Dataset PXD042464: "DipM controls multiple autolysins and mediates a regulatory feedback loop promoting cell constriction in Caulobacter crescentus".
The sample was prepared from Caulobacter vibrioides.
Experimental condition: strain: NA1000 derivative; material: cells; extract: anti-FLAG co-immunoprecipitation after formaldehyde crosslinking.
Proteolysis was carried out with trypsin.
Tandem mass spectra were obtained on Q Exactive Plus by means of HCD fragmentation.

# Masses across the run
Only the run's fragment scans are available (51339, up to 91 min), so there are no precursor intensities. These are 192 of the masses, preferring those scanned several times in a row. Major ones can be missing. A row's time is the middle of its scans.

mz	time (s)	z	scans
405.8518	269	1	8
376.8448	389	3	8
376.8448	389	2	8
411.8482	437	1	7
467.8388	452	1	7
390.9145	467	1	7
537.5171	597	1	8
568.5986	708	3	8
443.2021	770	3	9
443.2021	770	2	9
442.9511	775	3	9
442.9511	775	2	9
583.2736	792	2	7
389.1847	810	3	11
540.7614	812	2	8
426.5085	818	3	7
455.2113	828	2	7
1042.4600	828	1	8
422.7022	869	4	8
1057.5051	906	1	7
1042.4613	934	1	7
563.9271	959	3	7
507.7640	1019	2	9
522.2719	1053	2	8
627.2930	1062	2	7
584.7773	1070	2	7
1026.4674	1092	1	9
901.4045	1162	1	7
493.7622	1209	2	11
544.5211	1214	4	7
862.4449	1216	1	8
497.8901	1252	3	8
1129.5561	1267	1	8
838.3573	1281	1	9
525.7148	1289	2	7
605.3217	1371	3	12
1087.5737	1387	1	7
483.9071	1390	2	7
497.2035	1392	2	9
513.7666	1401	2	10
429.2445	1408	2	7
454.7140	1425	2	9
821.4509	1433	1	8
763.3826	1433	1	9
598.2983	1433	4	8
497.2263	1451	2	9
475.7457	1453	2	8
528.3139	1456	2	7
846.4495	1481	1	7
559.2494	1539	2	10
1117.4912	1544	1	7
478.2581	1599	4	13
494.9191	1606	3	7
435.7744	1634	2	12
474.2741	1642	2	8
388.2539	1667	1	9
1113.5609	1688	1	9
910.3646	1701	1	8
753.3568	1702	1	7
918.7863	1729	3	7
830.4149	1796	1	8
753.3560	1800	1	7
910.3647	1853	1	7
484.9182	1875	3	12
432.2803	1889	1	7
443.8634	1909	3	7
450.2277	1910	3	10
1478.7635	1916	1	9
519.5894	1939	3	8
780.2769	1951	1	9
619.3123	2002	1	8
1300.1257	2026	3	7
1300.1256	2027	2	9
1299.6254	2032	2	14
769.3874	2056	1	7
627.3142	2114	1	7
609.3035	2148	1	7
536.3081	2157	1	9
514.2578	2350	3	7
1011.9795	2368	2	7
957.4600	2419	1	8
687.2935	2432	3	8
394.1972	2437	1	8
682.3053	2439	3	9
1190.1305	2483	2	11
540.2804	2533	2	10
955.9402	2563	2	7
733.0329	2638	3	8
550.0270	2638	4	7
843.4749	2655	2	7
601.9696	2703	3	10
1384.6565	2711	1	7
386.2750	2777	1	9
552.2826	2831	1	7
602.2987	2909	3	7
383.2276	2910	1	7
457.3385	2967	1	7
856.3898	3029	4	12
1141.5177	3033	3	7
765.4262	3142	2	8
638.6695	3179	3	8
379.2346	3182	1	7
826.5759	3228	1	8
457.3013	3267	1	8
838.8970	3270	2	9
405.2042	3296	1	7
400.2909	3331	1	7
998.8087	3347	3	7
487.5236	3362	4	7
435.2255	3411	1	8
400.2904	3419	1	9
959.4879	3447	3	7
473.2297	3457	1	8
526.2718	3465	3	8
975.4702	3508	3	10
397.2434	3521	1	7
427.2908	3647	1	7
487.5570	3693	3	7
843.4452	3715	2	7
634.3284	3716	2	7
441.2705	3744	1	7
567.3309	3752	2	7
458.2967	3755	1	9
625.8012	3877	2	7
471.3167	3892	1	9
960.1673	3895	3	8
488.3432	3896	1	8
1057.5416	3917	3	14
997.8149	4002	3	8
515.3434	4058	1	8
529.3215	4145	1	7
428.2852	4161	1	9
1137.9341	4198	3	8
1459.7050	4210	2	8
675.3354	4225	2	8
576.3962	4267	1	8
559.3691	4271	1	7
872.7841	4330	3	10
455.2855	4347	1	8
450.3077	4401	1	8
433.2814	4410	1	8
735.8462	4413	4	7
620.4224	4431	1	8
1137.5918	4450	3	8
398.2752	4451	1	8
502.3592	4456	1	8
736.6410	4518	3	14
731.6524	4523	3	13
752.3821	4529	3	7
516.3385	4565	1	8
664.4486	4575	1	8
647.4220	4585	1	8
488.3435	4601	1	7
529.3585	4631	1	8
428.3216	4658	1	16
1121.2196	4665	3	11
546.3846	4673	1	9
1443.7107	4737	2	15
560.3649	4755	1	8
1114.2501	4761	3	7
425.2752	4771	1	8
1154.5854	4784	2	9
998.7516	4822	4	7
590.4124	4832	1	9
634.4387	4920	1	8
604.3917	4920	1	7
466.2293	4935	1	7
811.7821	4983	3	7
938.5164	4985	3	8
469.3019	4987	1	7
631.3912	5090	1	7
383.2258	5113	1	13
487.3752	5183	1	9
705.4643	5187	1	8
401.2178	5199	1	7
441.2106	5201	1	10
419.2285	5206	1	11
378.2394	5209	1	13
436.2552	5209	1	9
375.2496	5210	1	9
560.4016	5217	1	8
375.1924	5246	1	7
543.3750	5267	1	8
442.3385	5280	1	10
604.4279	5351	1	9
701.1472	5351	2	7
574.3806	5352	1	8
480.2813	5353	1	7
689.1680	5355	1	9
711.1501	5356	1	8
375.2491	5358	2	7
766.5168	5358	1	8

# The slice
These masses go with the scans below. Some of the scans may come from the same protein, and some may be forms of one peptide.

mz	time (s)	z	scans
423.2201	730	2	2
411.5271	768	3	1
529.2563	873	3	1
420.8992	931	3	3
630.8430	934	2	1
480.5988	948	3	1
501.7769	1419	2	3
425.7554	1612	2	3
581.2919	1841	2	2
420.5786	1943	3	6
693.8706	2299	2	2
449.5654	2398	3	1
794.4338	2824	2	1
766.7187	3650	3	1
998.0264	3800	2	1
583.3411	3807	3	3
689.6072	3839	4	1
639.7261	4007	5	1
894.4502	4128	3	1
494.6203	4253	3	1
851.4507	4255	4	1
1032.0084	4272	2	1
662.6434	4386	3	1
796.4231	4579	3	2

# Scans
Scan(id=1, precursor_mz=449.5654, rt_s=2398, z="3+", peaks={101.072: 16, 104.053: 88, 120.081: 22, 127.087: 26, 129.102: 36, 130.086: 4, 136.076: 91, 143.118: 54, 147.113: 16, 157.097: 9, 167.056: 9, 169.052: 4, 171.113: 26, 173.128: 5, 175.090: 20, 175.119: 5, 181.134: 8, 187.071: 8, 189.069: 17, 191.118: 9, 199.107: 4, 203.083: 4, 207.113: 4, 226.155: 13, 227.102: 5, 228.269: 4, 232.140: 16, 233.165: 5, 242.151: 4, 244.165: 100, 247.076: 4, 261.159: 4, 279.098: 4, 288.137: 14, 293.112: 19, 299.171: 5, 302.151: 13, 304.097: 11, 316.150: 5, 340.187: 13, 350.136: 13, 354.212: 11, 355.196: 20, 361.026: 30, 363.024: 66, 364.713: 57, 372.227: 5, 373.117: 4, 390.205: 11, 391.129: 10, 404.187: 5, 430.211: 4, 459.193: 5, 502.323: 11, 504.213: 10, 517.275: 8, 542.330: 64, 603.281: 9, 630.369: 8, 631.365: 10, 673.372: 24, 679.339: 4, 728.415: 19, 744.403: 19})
Interpreted peaks:
mz,ion
147.113,y1
244.165,y2
372.227,y3
542.330,y5
673.372,y6
744.403,y7
316.150,b3
504.213,b5
603.281,b6
129.102,y1-H2O
130.086,y1-NH3
226.155,y2-H2O
354.212,y3-H2O
355.196,y3-NH3
173.128,a2
288.137,int. MGV
299.171,int. GLQ
302.151,int. VAM
304.097,int. DMG
391.129,int. SDMG
430.211,int. MGLQ
101.072,imm Q
104.053,imm M
Proposed peptide: LSDMGVAMGLQPK - secure, 99%

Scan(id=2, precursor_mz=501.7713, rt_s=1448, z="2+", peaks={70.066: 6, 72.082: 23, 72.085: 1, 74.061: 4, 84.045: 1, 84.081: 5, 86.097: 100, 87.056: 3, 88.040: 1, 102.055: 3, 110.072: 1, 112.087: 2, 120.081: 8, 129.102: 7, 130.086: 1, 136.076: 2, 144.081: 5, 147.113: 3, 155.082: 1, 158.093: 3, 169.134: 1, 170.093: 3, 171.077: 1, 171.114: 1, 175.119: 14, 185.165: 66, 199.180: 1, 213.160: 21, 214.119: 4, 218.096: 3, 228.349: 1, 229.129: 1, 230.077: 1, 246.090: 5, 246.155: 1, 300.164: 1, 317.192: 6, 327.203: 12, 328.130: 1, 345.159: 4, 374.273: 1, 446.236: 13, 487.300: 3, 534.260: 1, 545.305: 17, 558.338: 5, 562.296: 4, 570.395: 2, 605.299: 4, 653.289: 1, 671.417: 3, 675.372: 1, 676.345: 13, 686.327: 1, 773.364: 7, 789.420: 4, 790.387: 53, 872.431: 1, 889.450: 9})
Interpreted peaks:
mz,ion
175.119,y1
246.155,y2
317.192,y3
446.236,y4
545.305,y5
676.345,y6
790.387,y7
889.450,y8
213.160,b2
327.203,b3
158.093,y1-NH3
229.129,y2-NH3
300.164,y3-NH3
773.364,y7-NH3
872.431,y8-NH3
185.165,a2
214.119,int. VN
218.096,int. NM-CO
246.090,int. NM
345.159,int. VNM
72.082,imm V
84.045,imm E-H2O
86.097,imm L/I
87.056,imm N
102.055,imm E
112.087,imm R-NH3
Proposed peptide: IVNMVEAAR - probable, 90%

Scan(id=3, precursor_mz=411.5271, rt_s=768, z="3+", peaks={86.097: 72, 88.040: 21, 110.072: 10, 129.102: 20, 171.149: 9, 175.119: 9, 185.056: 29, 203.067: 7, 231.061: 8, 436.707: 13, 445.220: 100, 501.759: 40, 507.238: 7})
Interpreted peaks:
mz,ion
175.119,y1
507.238,y4
445.220,y7 2+
501.759,y8 2+
231.061,b2
436.707,y7-NH3 2+
88.040,a1
203.067,a2
86.097,imm L/I
Proposed peptide: DDLPRETAC(+57.02)R - probable, 90%

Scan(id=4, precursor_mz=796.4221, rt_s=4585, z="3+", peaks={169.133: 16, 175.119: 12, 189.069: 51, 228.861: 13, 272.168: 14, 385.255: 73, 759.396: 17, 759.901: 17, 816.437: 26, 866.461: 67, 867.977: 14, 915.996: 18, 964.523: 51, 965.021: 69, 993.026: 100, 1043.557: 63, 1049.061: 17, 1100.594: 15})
Interpreted peaks:
mz,ion
175.119,y1
272.168,y2
385.255,y3
759.396,y12 2+
866.461,y14 2+
915.996,y15 2+
964.523,y16 2+
993.026,y17 2+
1043.557,y18 2+
189.069,b2
759.901,y12 2+ iso1
965.021,y16 2+ iso1
Proposed peptide: GMLTGPVTILNWSFVRDDLPR - secure, 99%

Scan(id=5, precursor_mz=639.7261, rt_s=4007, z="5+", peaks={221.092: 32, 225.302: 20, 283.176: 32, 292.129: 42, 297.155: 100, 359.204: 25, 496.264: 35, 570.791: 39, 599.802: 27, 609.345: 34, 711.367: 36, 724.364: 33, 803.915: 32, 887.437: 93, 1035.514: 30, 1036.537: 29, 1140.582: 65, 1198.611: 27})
Interpreted peaks:
mz,ion
359.204,y3
496.264,y4
609.345,y5
724.364,y6
887.437,y7
1140.582,y10
570.791,y10 2+
803.915,y15 2+
1036.537,y28 3+
1035.514,b9
711.367,y13-NH3 2+
221.092,int. GY
292.129,int. GYA
297.155,int. PAQ
Proposed peptide: SKMELLDAFVGYAYPAQIGPGVYDIHSPR - probable, 90%

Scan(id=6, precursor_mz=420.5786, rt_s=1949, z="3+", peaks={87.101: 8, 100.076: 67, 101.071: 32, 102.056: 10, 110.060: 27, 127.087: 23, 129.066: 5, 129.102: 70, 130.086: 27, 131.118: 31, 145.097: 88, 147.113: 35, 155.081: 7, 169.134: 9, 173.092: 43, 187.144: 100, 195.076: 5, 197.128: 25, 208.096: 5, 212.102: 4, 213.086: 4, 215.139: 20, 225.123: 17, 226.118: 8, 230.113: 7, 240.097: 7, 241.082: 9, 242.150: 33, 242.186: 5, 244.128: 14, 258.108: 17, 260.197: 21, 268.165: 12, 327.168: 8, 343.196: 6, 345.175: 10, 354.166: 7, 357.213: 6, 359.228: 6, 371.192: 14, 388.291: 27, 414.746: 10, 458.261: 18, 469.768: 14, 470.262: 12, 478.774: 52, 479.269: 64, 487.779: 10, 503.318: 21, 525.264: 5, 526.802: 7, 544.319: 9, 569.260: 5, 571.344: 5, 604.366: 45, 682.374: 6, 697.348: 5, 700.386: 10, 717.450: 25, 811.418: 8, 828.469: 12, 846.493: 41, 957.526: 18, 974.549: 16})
Interpreted peaks:
mz,ion
147.113,y1
260.197,y2
388.291,y3
503.318,y4
604.366,y5
717.450,y6
359.228,y6 2+
846.493,y7
974.549,y8
487.779,y8 2+
544.319,y9 2+
173.092,b2
129.102,y1-H2O
130.086,y1-NH3
242.186,y2-H2O
414.746,y7-H2O 2+
957.526,y8-NH3
478.774,y8-H2O 2+
479.269,y8-NH3 2+
155.081,b2-H2O
268.165,b3-H2O
525.264,b5-H2O
145.097,a2
187.144,int. TI-CO
197.128,int. TI-H2O
215.139,int. TI
230.113,int. QE-CO
240.097,int. QE-H2O
242.150,int. IQ
244.128,int. DK
258.108,int. QE
327.168,int. TDK-H2O
343.196,int. TIQ
345.175,int. TDK
357.213,int. DKI
371.192,int. IQE
458.261,int. LTDK
101.071,imm Q
102.056,imm E
Proposed peptide: ATIQELTDKIK - secure, 99%

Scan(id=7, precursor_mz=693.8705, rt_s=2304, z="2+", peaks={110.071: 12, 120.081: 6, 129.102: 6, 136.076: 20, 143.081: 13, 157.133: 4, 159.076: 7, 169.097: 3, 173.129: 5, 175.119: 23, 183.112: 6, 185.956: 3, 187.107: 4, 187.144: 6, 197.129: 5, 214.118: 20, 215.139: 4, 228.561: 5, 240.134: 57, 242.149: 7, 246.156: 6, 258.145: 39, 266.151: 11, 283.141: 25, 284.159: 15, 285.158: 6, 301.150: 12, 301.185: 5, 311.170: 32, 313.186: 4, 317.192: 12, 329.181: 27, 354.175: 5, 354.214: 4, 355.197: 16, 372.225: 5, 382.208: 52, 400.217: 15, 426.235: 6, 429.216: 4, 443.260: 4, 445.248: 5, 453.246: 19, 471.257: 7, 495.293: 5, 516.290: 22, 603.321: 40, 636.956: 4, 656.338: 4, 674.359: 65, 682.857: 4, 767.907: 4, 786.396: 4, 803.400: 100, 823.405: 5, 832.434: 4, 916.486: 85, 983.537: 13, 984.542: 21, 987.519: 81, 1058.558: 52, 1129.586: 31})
Interpreted peaks:
mz,ion
175.119,y1
246.156,y2
317.192,y3
445.248,y4
516.290,y5
603.321,y6
674.359,y7
803.400,y8
916.486,y9
987.519,y10
1058.558,y11
1129.586,y12
159.076,b2
258.145,b3
329.181,b4
400.217,b5
471.257,b6
656.338,y7-H2O
240.134,b3-H2O
311.170,b4-H2O
382.208,b5-H2O
453.246,b6-H2O
301.185,a4
372.225,a5
443.260,a6
143.081,int. AA
169.097,int. SV-H2O
187.107,int. SV
214.118,int. AAA
242.149,int. VAA
313.186,int. VAAA
Proposed peptide: ASVAAALEASAQAAR - secure, 99%

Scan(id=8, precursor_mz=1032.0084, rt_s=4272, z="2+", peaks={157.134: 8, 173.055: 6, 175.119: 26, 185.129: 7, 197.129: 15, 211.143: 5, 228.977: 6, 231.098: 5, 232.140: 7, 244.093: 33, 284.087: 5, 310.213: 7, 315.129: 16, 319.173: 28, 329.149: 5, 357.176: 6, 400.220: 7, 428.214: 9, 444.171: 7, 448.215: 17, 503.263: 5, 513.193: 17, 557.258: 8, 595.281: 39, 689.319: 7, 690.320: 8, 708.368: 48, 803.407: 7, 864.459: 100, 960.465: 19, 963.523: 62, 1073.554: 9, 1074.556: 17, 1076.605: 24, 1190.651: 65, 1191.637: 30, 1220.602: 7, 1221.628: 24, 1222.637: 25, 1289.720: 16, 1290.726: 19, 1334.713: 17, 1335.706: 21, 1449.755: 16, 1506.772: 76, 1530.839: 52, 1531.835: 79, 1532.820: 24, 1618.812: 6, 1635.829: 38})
Interpreted peaks:
mz,ion
175.119,y1
232.140,y2
319.173,y3
448.215,y4
595.281,y5
708.368,y6
864.459,y8
963.523,y9
1076.605,y10
1190.651,y11
1289.720,y12
1449.755,y13
1506.772,y14
1635.829,y15
185.129,b2
357.176,b4
428.214,b5
557.258,b6
157.134,a2
400.220,a5
173.055,int. DG
244.093,int. DGA
315.129,int. GAEG
1290.726,y12 iso1
Proposed peptide: ALDGAEGC(+57.02)VNLVGVLFESGR - probable, 90%

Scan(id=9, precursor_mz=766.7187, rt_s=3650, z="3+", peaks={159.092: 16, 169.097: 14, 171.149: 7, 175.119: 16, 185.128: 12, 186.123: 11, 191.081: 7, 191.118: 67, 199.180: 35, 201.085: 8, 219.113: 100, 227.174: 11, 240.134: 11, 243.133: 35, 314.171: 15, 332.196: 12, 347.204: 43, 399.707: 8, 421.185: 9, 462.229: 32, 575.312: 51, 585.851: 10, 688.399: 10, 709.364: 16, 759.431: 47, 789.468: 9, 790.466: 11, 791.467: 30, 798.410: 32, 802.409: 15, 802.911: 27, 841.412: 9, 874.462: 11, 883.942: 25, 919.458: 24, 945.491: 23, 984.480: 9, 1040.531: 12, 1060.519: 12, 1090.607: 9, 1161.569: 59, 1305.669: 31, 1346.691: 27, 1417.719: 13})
Interpreted peaks:
mz,ion
175.119,y1
347.204,y3
462.229,y4
575.312,y5
688.399,y6
759.431,y7
874.462,y8
945.491,y9
1060.519,y10
1161.569,y11
1346.691,y13
1417.719,y14
709.364,y14 2+
802.409,y15 2+
883.942,y16 2+
919.458,y17 2+
1040.531,y19 2+
219.113,b2
332.196,b3
191.118,a2
185.128,int. AL
186.123,int. GK
199.180,int. LL-CO
201.085,int. EA
227.174,int. LL
243.133,int. LE
314.171,int. ALE
421.185,int. AYW
159.092,imm W
802.911,y15 2+ iso1
Proposed peptide: FALEAYWAGKTDADALLDTAR - secure, 99%

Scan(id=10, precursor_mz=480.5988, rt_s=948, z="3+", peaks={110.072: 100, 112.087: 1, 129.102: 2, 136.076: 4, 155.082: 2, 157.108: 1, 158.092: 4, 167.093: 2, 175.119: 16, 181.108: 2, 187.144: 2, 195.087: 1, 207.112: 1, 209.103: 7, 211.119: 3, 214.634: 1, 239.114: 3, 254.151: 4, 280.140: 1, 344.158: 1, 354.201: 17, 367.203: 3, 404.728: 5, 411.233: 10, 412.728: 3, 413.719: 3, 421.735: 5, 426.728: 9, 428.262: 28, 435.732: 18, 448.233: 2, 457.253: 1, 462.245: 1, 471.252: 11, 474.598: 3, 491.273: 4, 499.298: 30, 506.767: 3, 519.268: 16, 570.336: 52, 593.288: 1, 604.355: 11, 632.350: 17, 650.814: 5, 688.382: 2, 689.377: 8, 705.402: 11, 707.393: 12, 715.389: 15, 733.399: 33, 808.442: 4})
Interpreted peaks:
mz,ion
175.119,y1
428.262,y4
214.634,y4 2+
499.298,y5
570.336,y6
707.393,y7
354.201,y7 2+
808.442,y8
404.728,y8 2+
448.233,b4
519.268,b5
632.350,b6
733.399,b7
367.203,b7 2+
435.732,b8 2+
471.252,b9 2+
506.767,b10 2+
157.108,y1-H2O
158.092,y1-NH3
411.233,y4-NH3
211.119,b2-NH3
715.389,b7-H2O
426.728,b8-H2O 2+
462.245,b9-H2O 2+
491.273,a5
604.355,a6
705.402,a7
474.598,precursor-H2O 3+
155.082,int. PG
181.108,int. HA-CO
209.103,int. HA
239.114,int. TH
254.151,int. PGV
280.140,int. HAA
110.072,imm H
112.087,imm R-NH3
136.076,imm Y
Proposed peptide: RAYGALTHAAPGVR - secure, 99%

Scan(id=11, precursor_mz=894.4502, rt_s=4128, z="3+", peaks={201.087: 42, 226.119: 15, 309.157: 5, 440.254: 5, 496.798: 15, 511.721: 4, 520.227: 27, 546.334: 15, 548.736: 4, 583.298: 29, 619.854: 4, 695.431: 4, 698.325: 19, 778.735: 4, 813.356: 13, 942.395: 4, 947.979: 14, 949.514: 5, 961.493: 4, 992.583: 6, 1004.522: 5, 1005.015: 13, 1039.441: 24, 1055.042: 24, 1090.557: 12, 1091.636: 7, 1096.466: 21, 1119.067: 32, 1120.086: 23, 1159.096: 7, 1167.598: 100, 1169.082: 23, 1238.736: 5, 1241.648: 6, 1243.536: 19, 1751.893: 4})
Interpreted peaks:
mz,ion
583.298,y4
698.325,y5
813.356,y6
942.395,y7
1039.441,y8
520.227,y8 2+
1096.466,y9
548.736,y9 2+
1243.536,y10
947.979,y16 2+
1004.522,y17 2+
1055.042,y18 2+
1090.557,y19 2+
1119.067,y20 2+
1167.598,y21 2+
778.735,y21 3+
201.087,b2
226.119,int. PGA
Proposed peptide: EAFPGATIVRPSIVFGPEDDFFNR - secure, 99%

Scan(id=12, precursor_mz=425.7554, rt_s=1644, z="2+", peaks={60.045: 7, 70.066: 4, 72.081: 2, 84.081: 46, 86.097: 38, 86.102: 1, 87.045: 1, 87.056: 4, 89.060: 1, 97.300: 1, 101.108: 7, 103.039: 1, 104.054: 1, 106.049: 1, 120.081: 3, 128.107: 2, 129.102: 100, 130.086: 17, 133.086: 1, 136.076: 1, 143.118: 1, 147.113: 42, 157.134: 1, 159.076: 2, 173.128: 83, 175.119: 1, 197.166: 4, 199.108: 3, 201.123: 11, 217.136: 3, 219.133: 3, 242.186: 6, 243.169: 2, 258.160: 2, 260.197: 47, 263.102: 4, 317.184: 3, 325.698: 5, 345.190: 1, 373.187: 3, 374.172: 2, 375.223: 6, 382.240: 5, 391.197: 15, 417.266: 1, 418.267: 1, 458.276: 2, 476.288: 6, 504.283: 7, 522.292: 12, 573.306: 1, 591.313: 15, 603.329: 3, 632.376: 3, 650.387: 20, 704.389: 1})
Interpreted peaks:
mz,ion
147.113,y1
260.197,y2
375.223,y3
522.292,y4
650.387,y5
325.698,y5 2+
382.240,y6 2+
201.123,b2
476.288,b4
591.313,b5
129.102,y1-H2O
130.086,y1-NH3
242.186,y2-H2O
243.169,y2-NH3
504.283,y4-H2O
632.376,y5-H2O
317.184,y5-NH3 2+
458.276,b4-H2O
573.306,b5-H2O
60.045,a1
173.128,a2
263.102,int. FD
391.197,int. KFD
84.081,imm K-NH3
86.097,imm L/I
101.108,imm K
120.081,imm F
Proposed peptide: SLKFDLK - secure, 99%

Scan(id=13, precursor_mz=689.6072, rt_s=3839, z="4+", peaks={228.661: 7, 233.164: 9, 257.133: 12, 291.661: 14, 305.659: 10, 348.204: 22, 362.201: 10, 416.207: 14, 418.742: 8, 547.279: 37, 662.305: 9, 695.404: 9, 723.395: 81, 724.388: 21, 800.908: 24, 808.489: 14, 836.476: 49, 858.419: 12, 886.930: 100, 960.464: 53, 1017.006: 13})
Interpreted peaks:
mz,ion
547.279,y3
662.305,y4
800.908,y13 2+
858.419,y14 2+
886.930,y15 2+
960.464,y16 2+
1017.006,y17 2+
416.207,b3
257.133,b4 2+
305.659,b5 2+
723.395,b6
362.201,b6 2+
836.476,b7
418.742,b7 2+
695.404,a6
808.489,a7
Proposed peptide: C(+57.02)VRPPILFGDVSRPAPMTVDWWR - probable, 90%

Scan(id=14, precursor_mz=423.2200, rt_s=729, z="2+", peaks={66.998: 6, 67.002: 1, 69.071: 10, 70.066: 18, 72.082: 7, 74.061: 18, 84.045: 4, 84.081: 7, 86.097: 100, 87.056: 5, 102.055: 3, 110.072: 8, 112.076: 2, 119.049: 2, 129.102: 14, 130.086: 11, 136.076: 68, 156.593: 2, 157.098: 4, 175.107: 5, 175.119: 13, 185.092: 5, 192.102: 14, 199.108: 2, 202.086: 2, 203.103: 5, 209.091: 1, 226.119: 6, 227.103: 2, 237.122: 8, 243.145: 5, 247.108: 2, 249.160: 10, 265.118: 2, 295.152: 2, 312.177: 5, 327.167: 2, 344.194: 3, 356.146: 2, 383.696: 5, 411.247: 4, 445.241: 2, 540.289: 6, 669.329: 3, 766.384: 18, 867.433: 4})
Interpreted peaks: no assignments
Proposed peptide: none found

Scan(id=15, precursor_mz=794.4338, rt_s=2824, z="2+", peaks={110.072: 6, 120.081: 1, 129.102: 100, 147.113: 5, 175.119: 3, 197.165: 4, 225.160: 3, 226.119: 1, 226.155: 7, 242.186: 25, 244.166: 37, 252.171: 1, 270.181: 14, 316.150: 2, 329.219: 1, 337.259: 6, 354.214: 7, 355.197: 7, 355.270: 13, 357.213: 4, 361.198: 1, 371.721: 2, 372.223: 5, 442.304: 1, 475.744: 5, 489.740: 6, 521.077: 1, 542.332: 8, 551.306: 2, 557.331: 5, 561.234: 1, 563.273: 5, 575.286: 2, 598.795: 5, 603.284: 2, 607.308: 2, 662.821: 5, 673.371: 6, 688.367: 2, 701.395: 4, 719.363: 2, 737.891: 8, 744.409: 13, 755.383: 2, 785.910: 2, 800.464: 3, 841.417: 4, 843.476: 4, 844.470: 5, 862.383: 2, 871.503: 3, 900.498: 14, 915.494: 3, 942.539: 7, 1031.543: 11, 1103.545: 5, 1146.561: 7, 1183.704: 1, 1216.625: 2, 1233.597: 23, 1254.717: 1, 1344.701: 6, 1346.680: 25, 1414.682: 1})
Against scan 1, this peptide measures about 241.18 Da heavier. The peaks in common include scan 1's y1, y2, y3, y5, y6 and y7. Shifted by that mass: that scan's b3 to 557.331 (b5 here), b6 to 844.470 (b8 here).
Interpreted peaks:
mz,ion
147.113,y1
244.166,y2
372.223,y3
542.332,y5
673.371,y6
744.409,y7
843.476,y8
900.498,y9
1031.543,y10
1146.561,y11
1233.597,y12
1346.680,y13
737.891,y14 2+
242.186,b2
355.270,b3
442.304,b4
557.331,b5
688.367,b6
844.470,b8
915.494,b9
1103.545,b11
1216.625,b12
1344.701,b13
129.102,y1-H2O
226.155,y2-H2O
354.214,y3-H2O
355.197,y3-NH3
225.160,b2-NH3
337.259,b3-H2O
785.910,precursor-NH3 2+
226.119,int. QP
316.150,int. LSD
329.219,int. KLS
Proposed peptide: LKLSDMGVAMGLQPK - secure, 99%
Further peaks fit a co-eluting peptide: LRDADAAAGHFAQIAAVGASPITR [z=3] - y1 175.119, y7 701.395, y8 800.464, b9 841.417, y9 871.503, y10 942.539, y13 1254.717

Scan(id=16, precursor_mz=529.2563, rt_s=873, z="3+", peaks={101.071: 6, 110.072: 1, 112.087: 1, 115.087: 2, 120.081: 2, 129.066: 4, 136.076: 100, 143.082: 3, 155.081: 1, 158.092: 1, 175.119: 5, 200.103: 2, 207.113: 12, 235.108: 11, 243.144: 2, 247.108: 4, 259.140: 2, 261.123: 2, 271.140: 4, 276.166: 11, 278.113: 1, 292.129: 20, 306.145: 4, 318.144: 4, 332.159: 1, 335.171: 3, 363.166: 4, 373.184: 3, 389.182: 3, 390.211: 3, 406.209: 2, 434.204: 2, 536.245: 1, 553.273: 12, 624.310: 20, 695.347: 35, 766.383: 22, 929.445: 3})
Interpreted peaks:
mz,ion
175.119,y1
200.103,b2
271.140,b3
158.092,y1-NH3
243.144,a3
101.071,imm Q
112.087,imm R-NH3
136.076,imm Y
Proposed peptide: AQATLYYQQSQER - favoured, 80%
Further peaks fit a co-eluting peptide: GAYAAAYNTR [z=2] - b2 129.066, y2 276.166, b3 292.129, b4 363.166, y3 390.211, b5 434.204, y4 553.273, y5 624.310, y6 695.347, y7 766.383, y8 929.445

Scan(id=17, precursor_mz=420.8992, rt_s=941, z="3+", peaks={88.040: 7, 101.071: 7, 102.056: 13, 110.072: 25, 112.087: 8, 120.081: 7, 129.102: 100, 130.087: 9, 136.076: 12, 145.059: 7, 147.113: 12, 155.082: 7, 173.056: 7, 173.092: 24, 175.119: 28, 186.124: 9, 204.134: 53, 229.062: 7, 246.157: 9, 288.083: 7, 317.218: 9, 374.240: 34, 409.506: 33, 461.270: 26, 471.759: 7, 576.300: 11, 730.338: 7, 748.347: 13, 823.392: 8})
Interpreted peaks:
mz,ion
147.113,y1
204.134,y2
317.218,y3
374.240,y4
461.270,y5
576.300,y6
748.347,y8
129.102,y1-H2O
130.087,y1-NH3
186.124,y2-H2O
730.338,y8-H2O
288.083,int. GDD
88.040,imm D
Proposed peptide: IKTAVGDDSGLGK - secure, 99%

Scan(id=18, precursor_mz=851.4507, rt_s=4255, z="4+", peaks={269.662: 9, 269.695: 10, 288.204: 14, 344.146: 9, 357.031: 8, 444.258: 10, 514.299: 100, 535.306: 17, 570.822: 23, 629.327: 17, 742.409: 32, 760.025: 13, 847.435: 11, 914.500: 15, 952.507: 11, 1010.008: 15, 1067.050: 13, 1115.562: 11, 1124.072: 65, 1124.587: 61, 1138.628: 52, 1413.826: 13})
Interpreted peaks:
mz,ion
288.204,y2
514.299,y4
629.327,y5
742.409,y6
914.500,y8
847.435,b16 2+
952.507,b18 2+
1010.008,b19 2+
1124.072,b21 2+
1138.628,y10-H2O
1115.562,b21-NH3 2+
344.146,int. DLD
Proposed peptide: GSDRVVLAPSC(+57.02)SLLHTPIDLDLETALDPEIR - probable, 90%

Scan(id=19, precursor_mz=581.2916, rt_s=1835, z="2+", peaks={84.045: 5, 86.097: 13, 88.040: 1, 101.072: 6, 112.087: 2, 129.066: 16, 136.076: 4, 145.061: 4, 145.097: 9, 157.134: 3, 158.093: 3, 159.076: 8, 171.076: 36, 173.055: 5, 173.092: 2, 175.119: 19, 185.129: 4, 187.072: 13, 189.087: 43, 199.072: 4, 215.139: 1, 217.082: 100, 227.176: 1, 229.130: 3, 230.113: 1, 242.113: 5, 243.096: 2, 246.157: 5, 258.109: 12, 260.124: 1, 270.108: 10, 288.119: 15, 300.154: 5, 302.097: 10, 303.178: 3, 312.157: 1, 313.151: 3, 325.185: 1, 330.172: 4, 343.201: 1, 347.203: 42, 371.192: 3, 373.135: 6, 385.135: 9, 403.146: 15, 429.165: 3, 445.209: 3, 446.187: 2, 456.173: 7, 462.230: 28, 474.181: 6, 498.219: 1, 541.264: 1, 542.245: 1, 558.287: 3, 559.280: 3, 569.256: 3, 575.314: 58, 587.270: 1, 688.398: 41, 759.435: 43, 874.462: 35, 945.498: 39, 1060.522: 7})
Relative to scan 9, the neutral mass is about 1136.57 Da lighter. Recurring here: scan 9's y3, y4, y5, y6, y7, y8, y9 and y10.
Interpreted peaks:
mz,ion
175.119,y1
246.157,y2
347.203,y3
462.230,y4
575.314,y5
688.398,y6
759.435,y7
874.462,y8
945.498,y9
1060.522,y10
217.082,b2
288.119,b3
403.146,b4
474.181,b5
587.270,b6
158.093,y1-NH3
229.130,y2-NH3
445.209,y4-NH3
558.287,y5-NH3
199.072,b2-H2O
270.108,b3-H2O
385.135,b4-H2O
456.173,b5-H2O
569.256,b6-H2O
189.087,a2
260.124,a3
446.187,a5
145.097,int. TA-CO
157.134,int. AL-CO
159.076,int. DA-CO
173.092,int. TA
185.129,int. AL
187.072,int. DA
227.176,int. LL
258.109,int. ADA
300.154,int. DAL
302.097,int. DAD
371.192,int. ADAL
373.135,int. DADA
86.097,imm L/I
88.040,imm D
112.087,imm R-NH3
Proposed peptide: TDADALLDTAR - secure, 99%

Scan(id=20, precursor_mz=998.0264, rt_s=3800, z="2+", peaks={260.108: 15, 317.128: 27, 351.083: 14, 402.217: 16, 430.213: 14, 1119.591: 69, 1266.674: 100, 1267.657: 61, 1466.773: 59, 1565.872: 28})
Interpreted peaks:
mz,ion
1119.591,y12
1266.674,y13
1466.773,y15
1565.872,y16
260.108,b2
317.128,b3
430.213,b4
402.217,a4
Proposed peptide: MQGLVTVFGGSGFVGGQVVR - probable, 90%

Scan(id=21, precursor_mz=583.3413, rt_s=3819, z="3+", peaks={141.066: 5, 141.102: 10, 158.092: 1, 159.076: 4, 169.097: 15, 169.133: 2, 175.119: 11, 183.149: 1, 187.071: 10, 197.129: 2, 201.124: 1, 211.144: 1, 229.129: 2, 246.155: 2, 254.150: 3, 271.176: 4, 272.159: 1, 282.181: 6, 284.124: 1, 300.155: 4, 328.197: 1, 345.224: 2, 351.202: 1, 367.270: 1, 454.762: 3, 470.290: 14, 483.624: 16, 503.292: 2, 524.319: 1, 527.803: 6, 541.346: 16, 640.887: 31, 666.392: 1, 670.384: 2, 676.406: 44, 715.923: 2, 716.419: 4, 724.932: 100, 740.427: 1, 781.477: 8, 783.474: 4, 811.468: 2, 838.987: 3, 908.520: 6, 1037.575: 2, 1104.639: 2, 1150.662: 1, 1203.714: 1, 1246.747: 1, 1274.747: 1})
Interpreted peaks:
mz,ion
175.119,y1
246.155,y2
345.224,y3
541.346,y5
271.176,y5 2+
670.384,y6
783.474,y7
470.290,y8 2+
527.803,y9 2+
640.887,y11 2+
676.406,y12 2+
724.932,y13 2+
483.624,y13 3+
781.477,y14 2+
838.987,y15 2+
187.071,b2
300.155,b3
158.092,y1-NH3
229.129,y2-NH3
328.197,y3-NH3
524.319,y5-NH3
1037.575,y9-NH3
1150.662,y10-NH3
715.923,y13-H2O 2+
716.419,y13-NH3 2+
159.076,a2
272.159,a3
141.102,int. PA-CO
169.097,int. PA
169.133,int. PV-CO
183.149,int. LP-CO
197.129,int. PV
211.144,int. LP
282.181,int. LPA
666.392,int. PALLDR
Proposed peptide: ADLPALLDRLEPVVAR - secure, 99%

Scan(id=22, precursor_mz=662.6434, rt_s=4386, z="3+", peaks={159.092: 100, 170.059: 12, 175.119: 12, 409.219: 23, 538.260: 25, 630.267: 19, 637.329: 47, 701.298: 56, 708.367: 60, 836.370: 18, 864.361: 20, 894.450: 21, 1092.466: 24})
Interpreted peaks:
mz,ion
175.119,y1
409.219,y3
538.260,y4
637.329,y5
708.367,y6
894.450,y7
630.267,b5
701.298,b6
864.361,b7
1092.466,b9
836.370,a7
159.092,imm W
Proposed peptide: RGDWDAYLDWAVESFR - secure, 99%

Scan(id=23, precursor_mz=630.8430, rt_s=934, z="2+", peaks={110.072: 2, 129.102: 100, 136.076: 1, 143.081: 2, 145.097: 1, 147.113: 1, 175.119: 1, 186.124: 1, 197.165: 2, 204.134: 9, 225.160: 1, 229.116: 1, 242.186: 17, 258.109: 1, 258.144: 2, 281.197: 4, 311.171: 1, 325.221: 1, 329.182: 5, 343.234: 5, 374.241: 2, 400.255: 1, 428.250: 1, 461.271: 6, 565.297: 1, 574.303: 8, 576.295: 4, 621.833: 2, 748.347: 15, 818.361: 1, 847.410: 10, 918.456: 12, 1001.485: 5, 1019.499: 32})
Same neutral mass as scan 17, at another charge and at about the same time. Shared peaks include that scan's y1, y2, y4, y5, y6 and y8.
Interpreted peaks:
mz,ion
147.113,y1
204.134,y2
374.241,y4
461.271,y5
576.295,y6
748.347,y8
847.410,y9
918.456,y10
1019.499,y11
574.303,y12 2+
242.186,b2
343.234,b3
129.102,y1-H2O
186.124,y2-H2O
1001.485,y11-H2O
565.297,y12-H2O 2+
225.160,b2-NH3
325.221,b3-H2O
621.833,precursor-H2O 2+
258.144,int. SGL
329.182,int. TAVG
400.255,int. KTAV
Proposed peptide: IKTAVGDDSGLGK - secure, 99%

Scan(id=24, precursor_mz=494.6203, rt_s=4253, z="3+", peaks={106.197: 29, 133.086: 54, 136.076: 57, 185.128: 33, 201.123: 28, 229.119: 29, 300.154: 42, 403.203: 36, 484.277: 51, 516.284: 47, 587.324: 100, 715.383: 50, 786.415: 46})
Interpreted peaks:
mz,ion
403.203,y4
516.284,y5
587.324,y6
715.383,y7
786.415,y8
229.119,b2
300.154,b3
484.277,b5
201.123,a2
185.128,int. AL
Proposed peptide: VEALAVLAQALNGGR - secure, 99%

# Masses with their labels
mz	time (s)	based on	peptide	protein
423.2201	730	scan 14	unlabelled	-
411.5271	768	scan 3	DDLPRETAC(+57.02)R	metE
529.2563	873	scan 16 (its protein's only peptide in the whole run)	AQATLYYQQSQER (uncertain)	Cobalt-zinc-cadmium resistance protein czcC (A0A0H3CAK6), if the peptide is right (rests on one peptide)
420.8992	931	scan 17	IKTAVGDDSGLGK	Nonspecific lipid-transfer protein (A0A0H3CBU0)
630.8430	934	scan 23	IKTAVGDDSGLGK	Nonspecific lipid-transfer protein (A0A0H3CBU0)
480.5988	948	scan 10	RAYGALTHAAPGVR	metE
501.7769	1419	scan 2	IVNMVEAAR	metE
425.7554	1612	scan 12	SLKFDLK	Nonspecific lipid-transfer protein (A0A0H3CBU0)
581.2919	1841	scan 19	TDADALLDTAR	metE
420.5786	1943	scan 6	ATIQELTDKIK	Nonspecific lipid-transfer protein (A0A0H3CBU0)
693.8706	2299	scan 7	ASVAAALEASAQAAR	metE
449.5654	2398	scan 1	LSDMGVAMGLQPK	Nonspecific lipid-transfer protein (A0A0H3CBU0)
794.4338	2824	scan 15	LKLSDMGVAMGLQPK	Nonspecific lipid-transfer protein (A0A0H3CBU0)
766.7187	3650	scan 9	FALEAYWAGKTDADALLDTAR	metE
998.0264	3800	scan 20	MQGLVTVFGGSGFVGGQVVR	NADH-ubiquinone oxidoreductase subunit (A0A0H3CCA7)
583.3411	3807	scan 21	ADLPALLDRLEPVVAR	metE
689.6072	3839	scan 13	C(+57.02)VRPPILFGDVSRPAPMTVDWWR	metE
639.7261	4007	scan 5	SKMELLDAFVGYAYPAQIGPGVYDIHSPR	metE
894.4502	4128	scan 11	EAFPGATIVRPSIVFGPEDDFFNR	NADH-ubiquinone oxidoreductase subunit (A0A0H3CCA7)
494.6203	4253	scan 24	VEALAVLAQALNGGR	metE
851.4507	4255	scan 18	GSDRVVLAPSC(+57.02)SLLHTPIDLDLETALDPEIR	metE
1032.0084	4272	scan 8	ALDGAEGC(+57.02)VNLVGVLFESGR	NADH-ubiquinone oxidoreductase subunit (A0A0H3CCA7)
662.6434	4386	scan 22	RGDWDAYLDWAVESFR	metE
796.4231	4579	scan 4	GMLTGPVTILNWSFVRDDLPR	metE

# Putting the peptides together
- Scans 1, 6, 12, 15, 17 and 23: 5 peptides of Nonspecific lipid-transfer protein (CCNA_02337, A0A0H3CBU0). These scans cover residues 2-30 and 79-93 of its 102 residues.
- Scans 2, 3, 4, 5, 7, 9, 10, 13, 18, 19, 21, 22 and 24: 13 peptides of 5-methyltetrahydropteroyltriglutamate--homocysteine methyltransferase (metE, Q9AAW1). These scans cover residues 21-41, 242-255, 317-332, 334-364, 374-403, 540-562, 574-599, 635-650, 693-721 and 764-772 of its 777 residues.
- Scans 8, 11 and 20: 3 peptides of NADH-ubiquinone oxidoreductase subunit (CCNA_03718, A0A0H3CCA7). These scans cover residues 1-20, 67-86 and 141-164 of its 319 residues.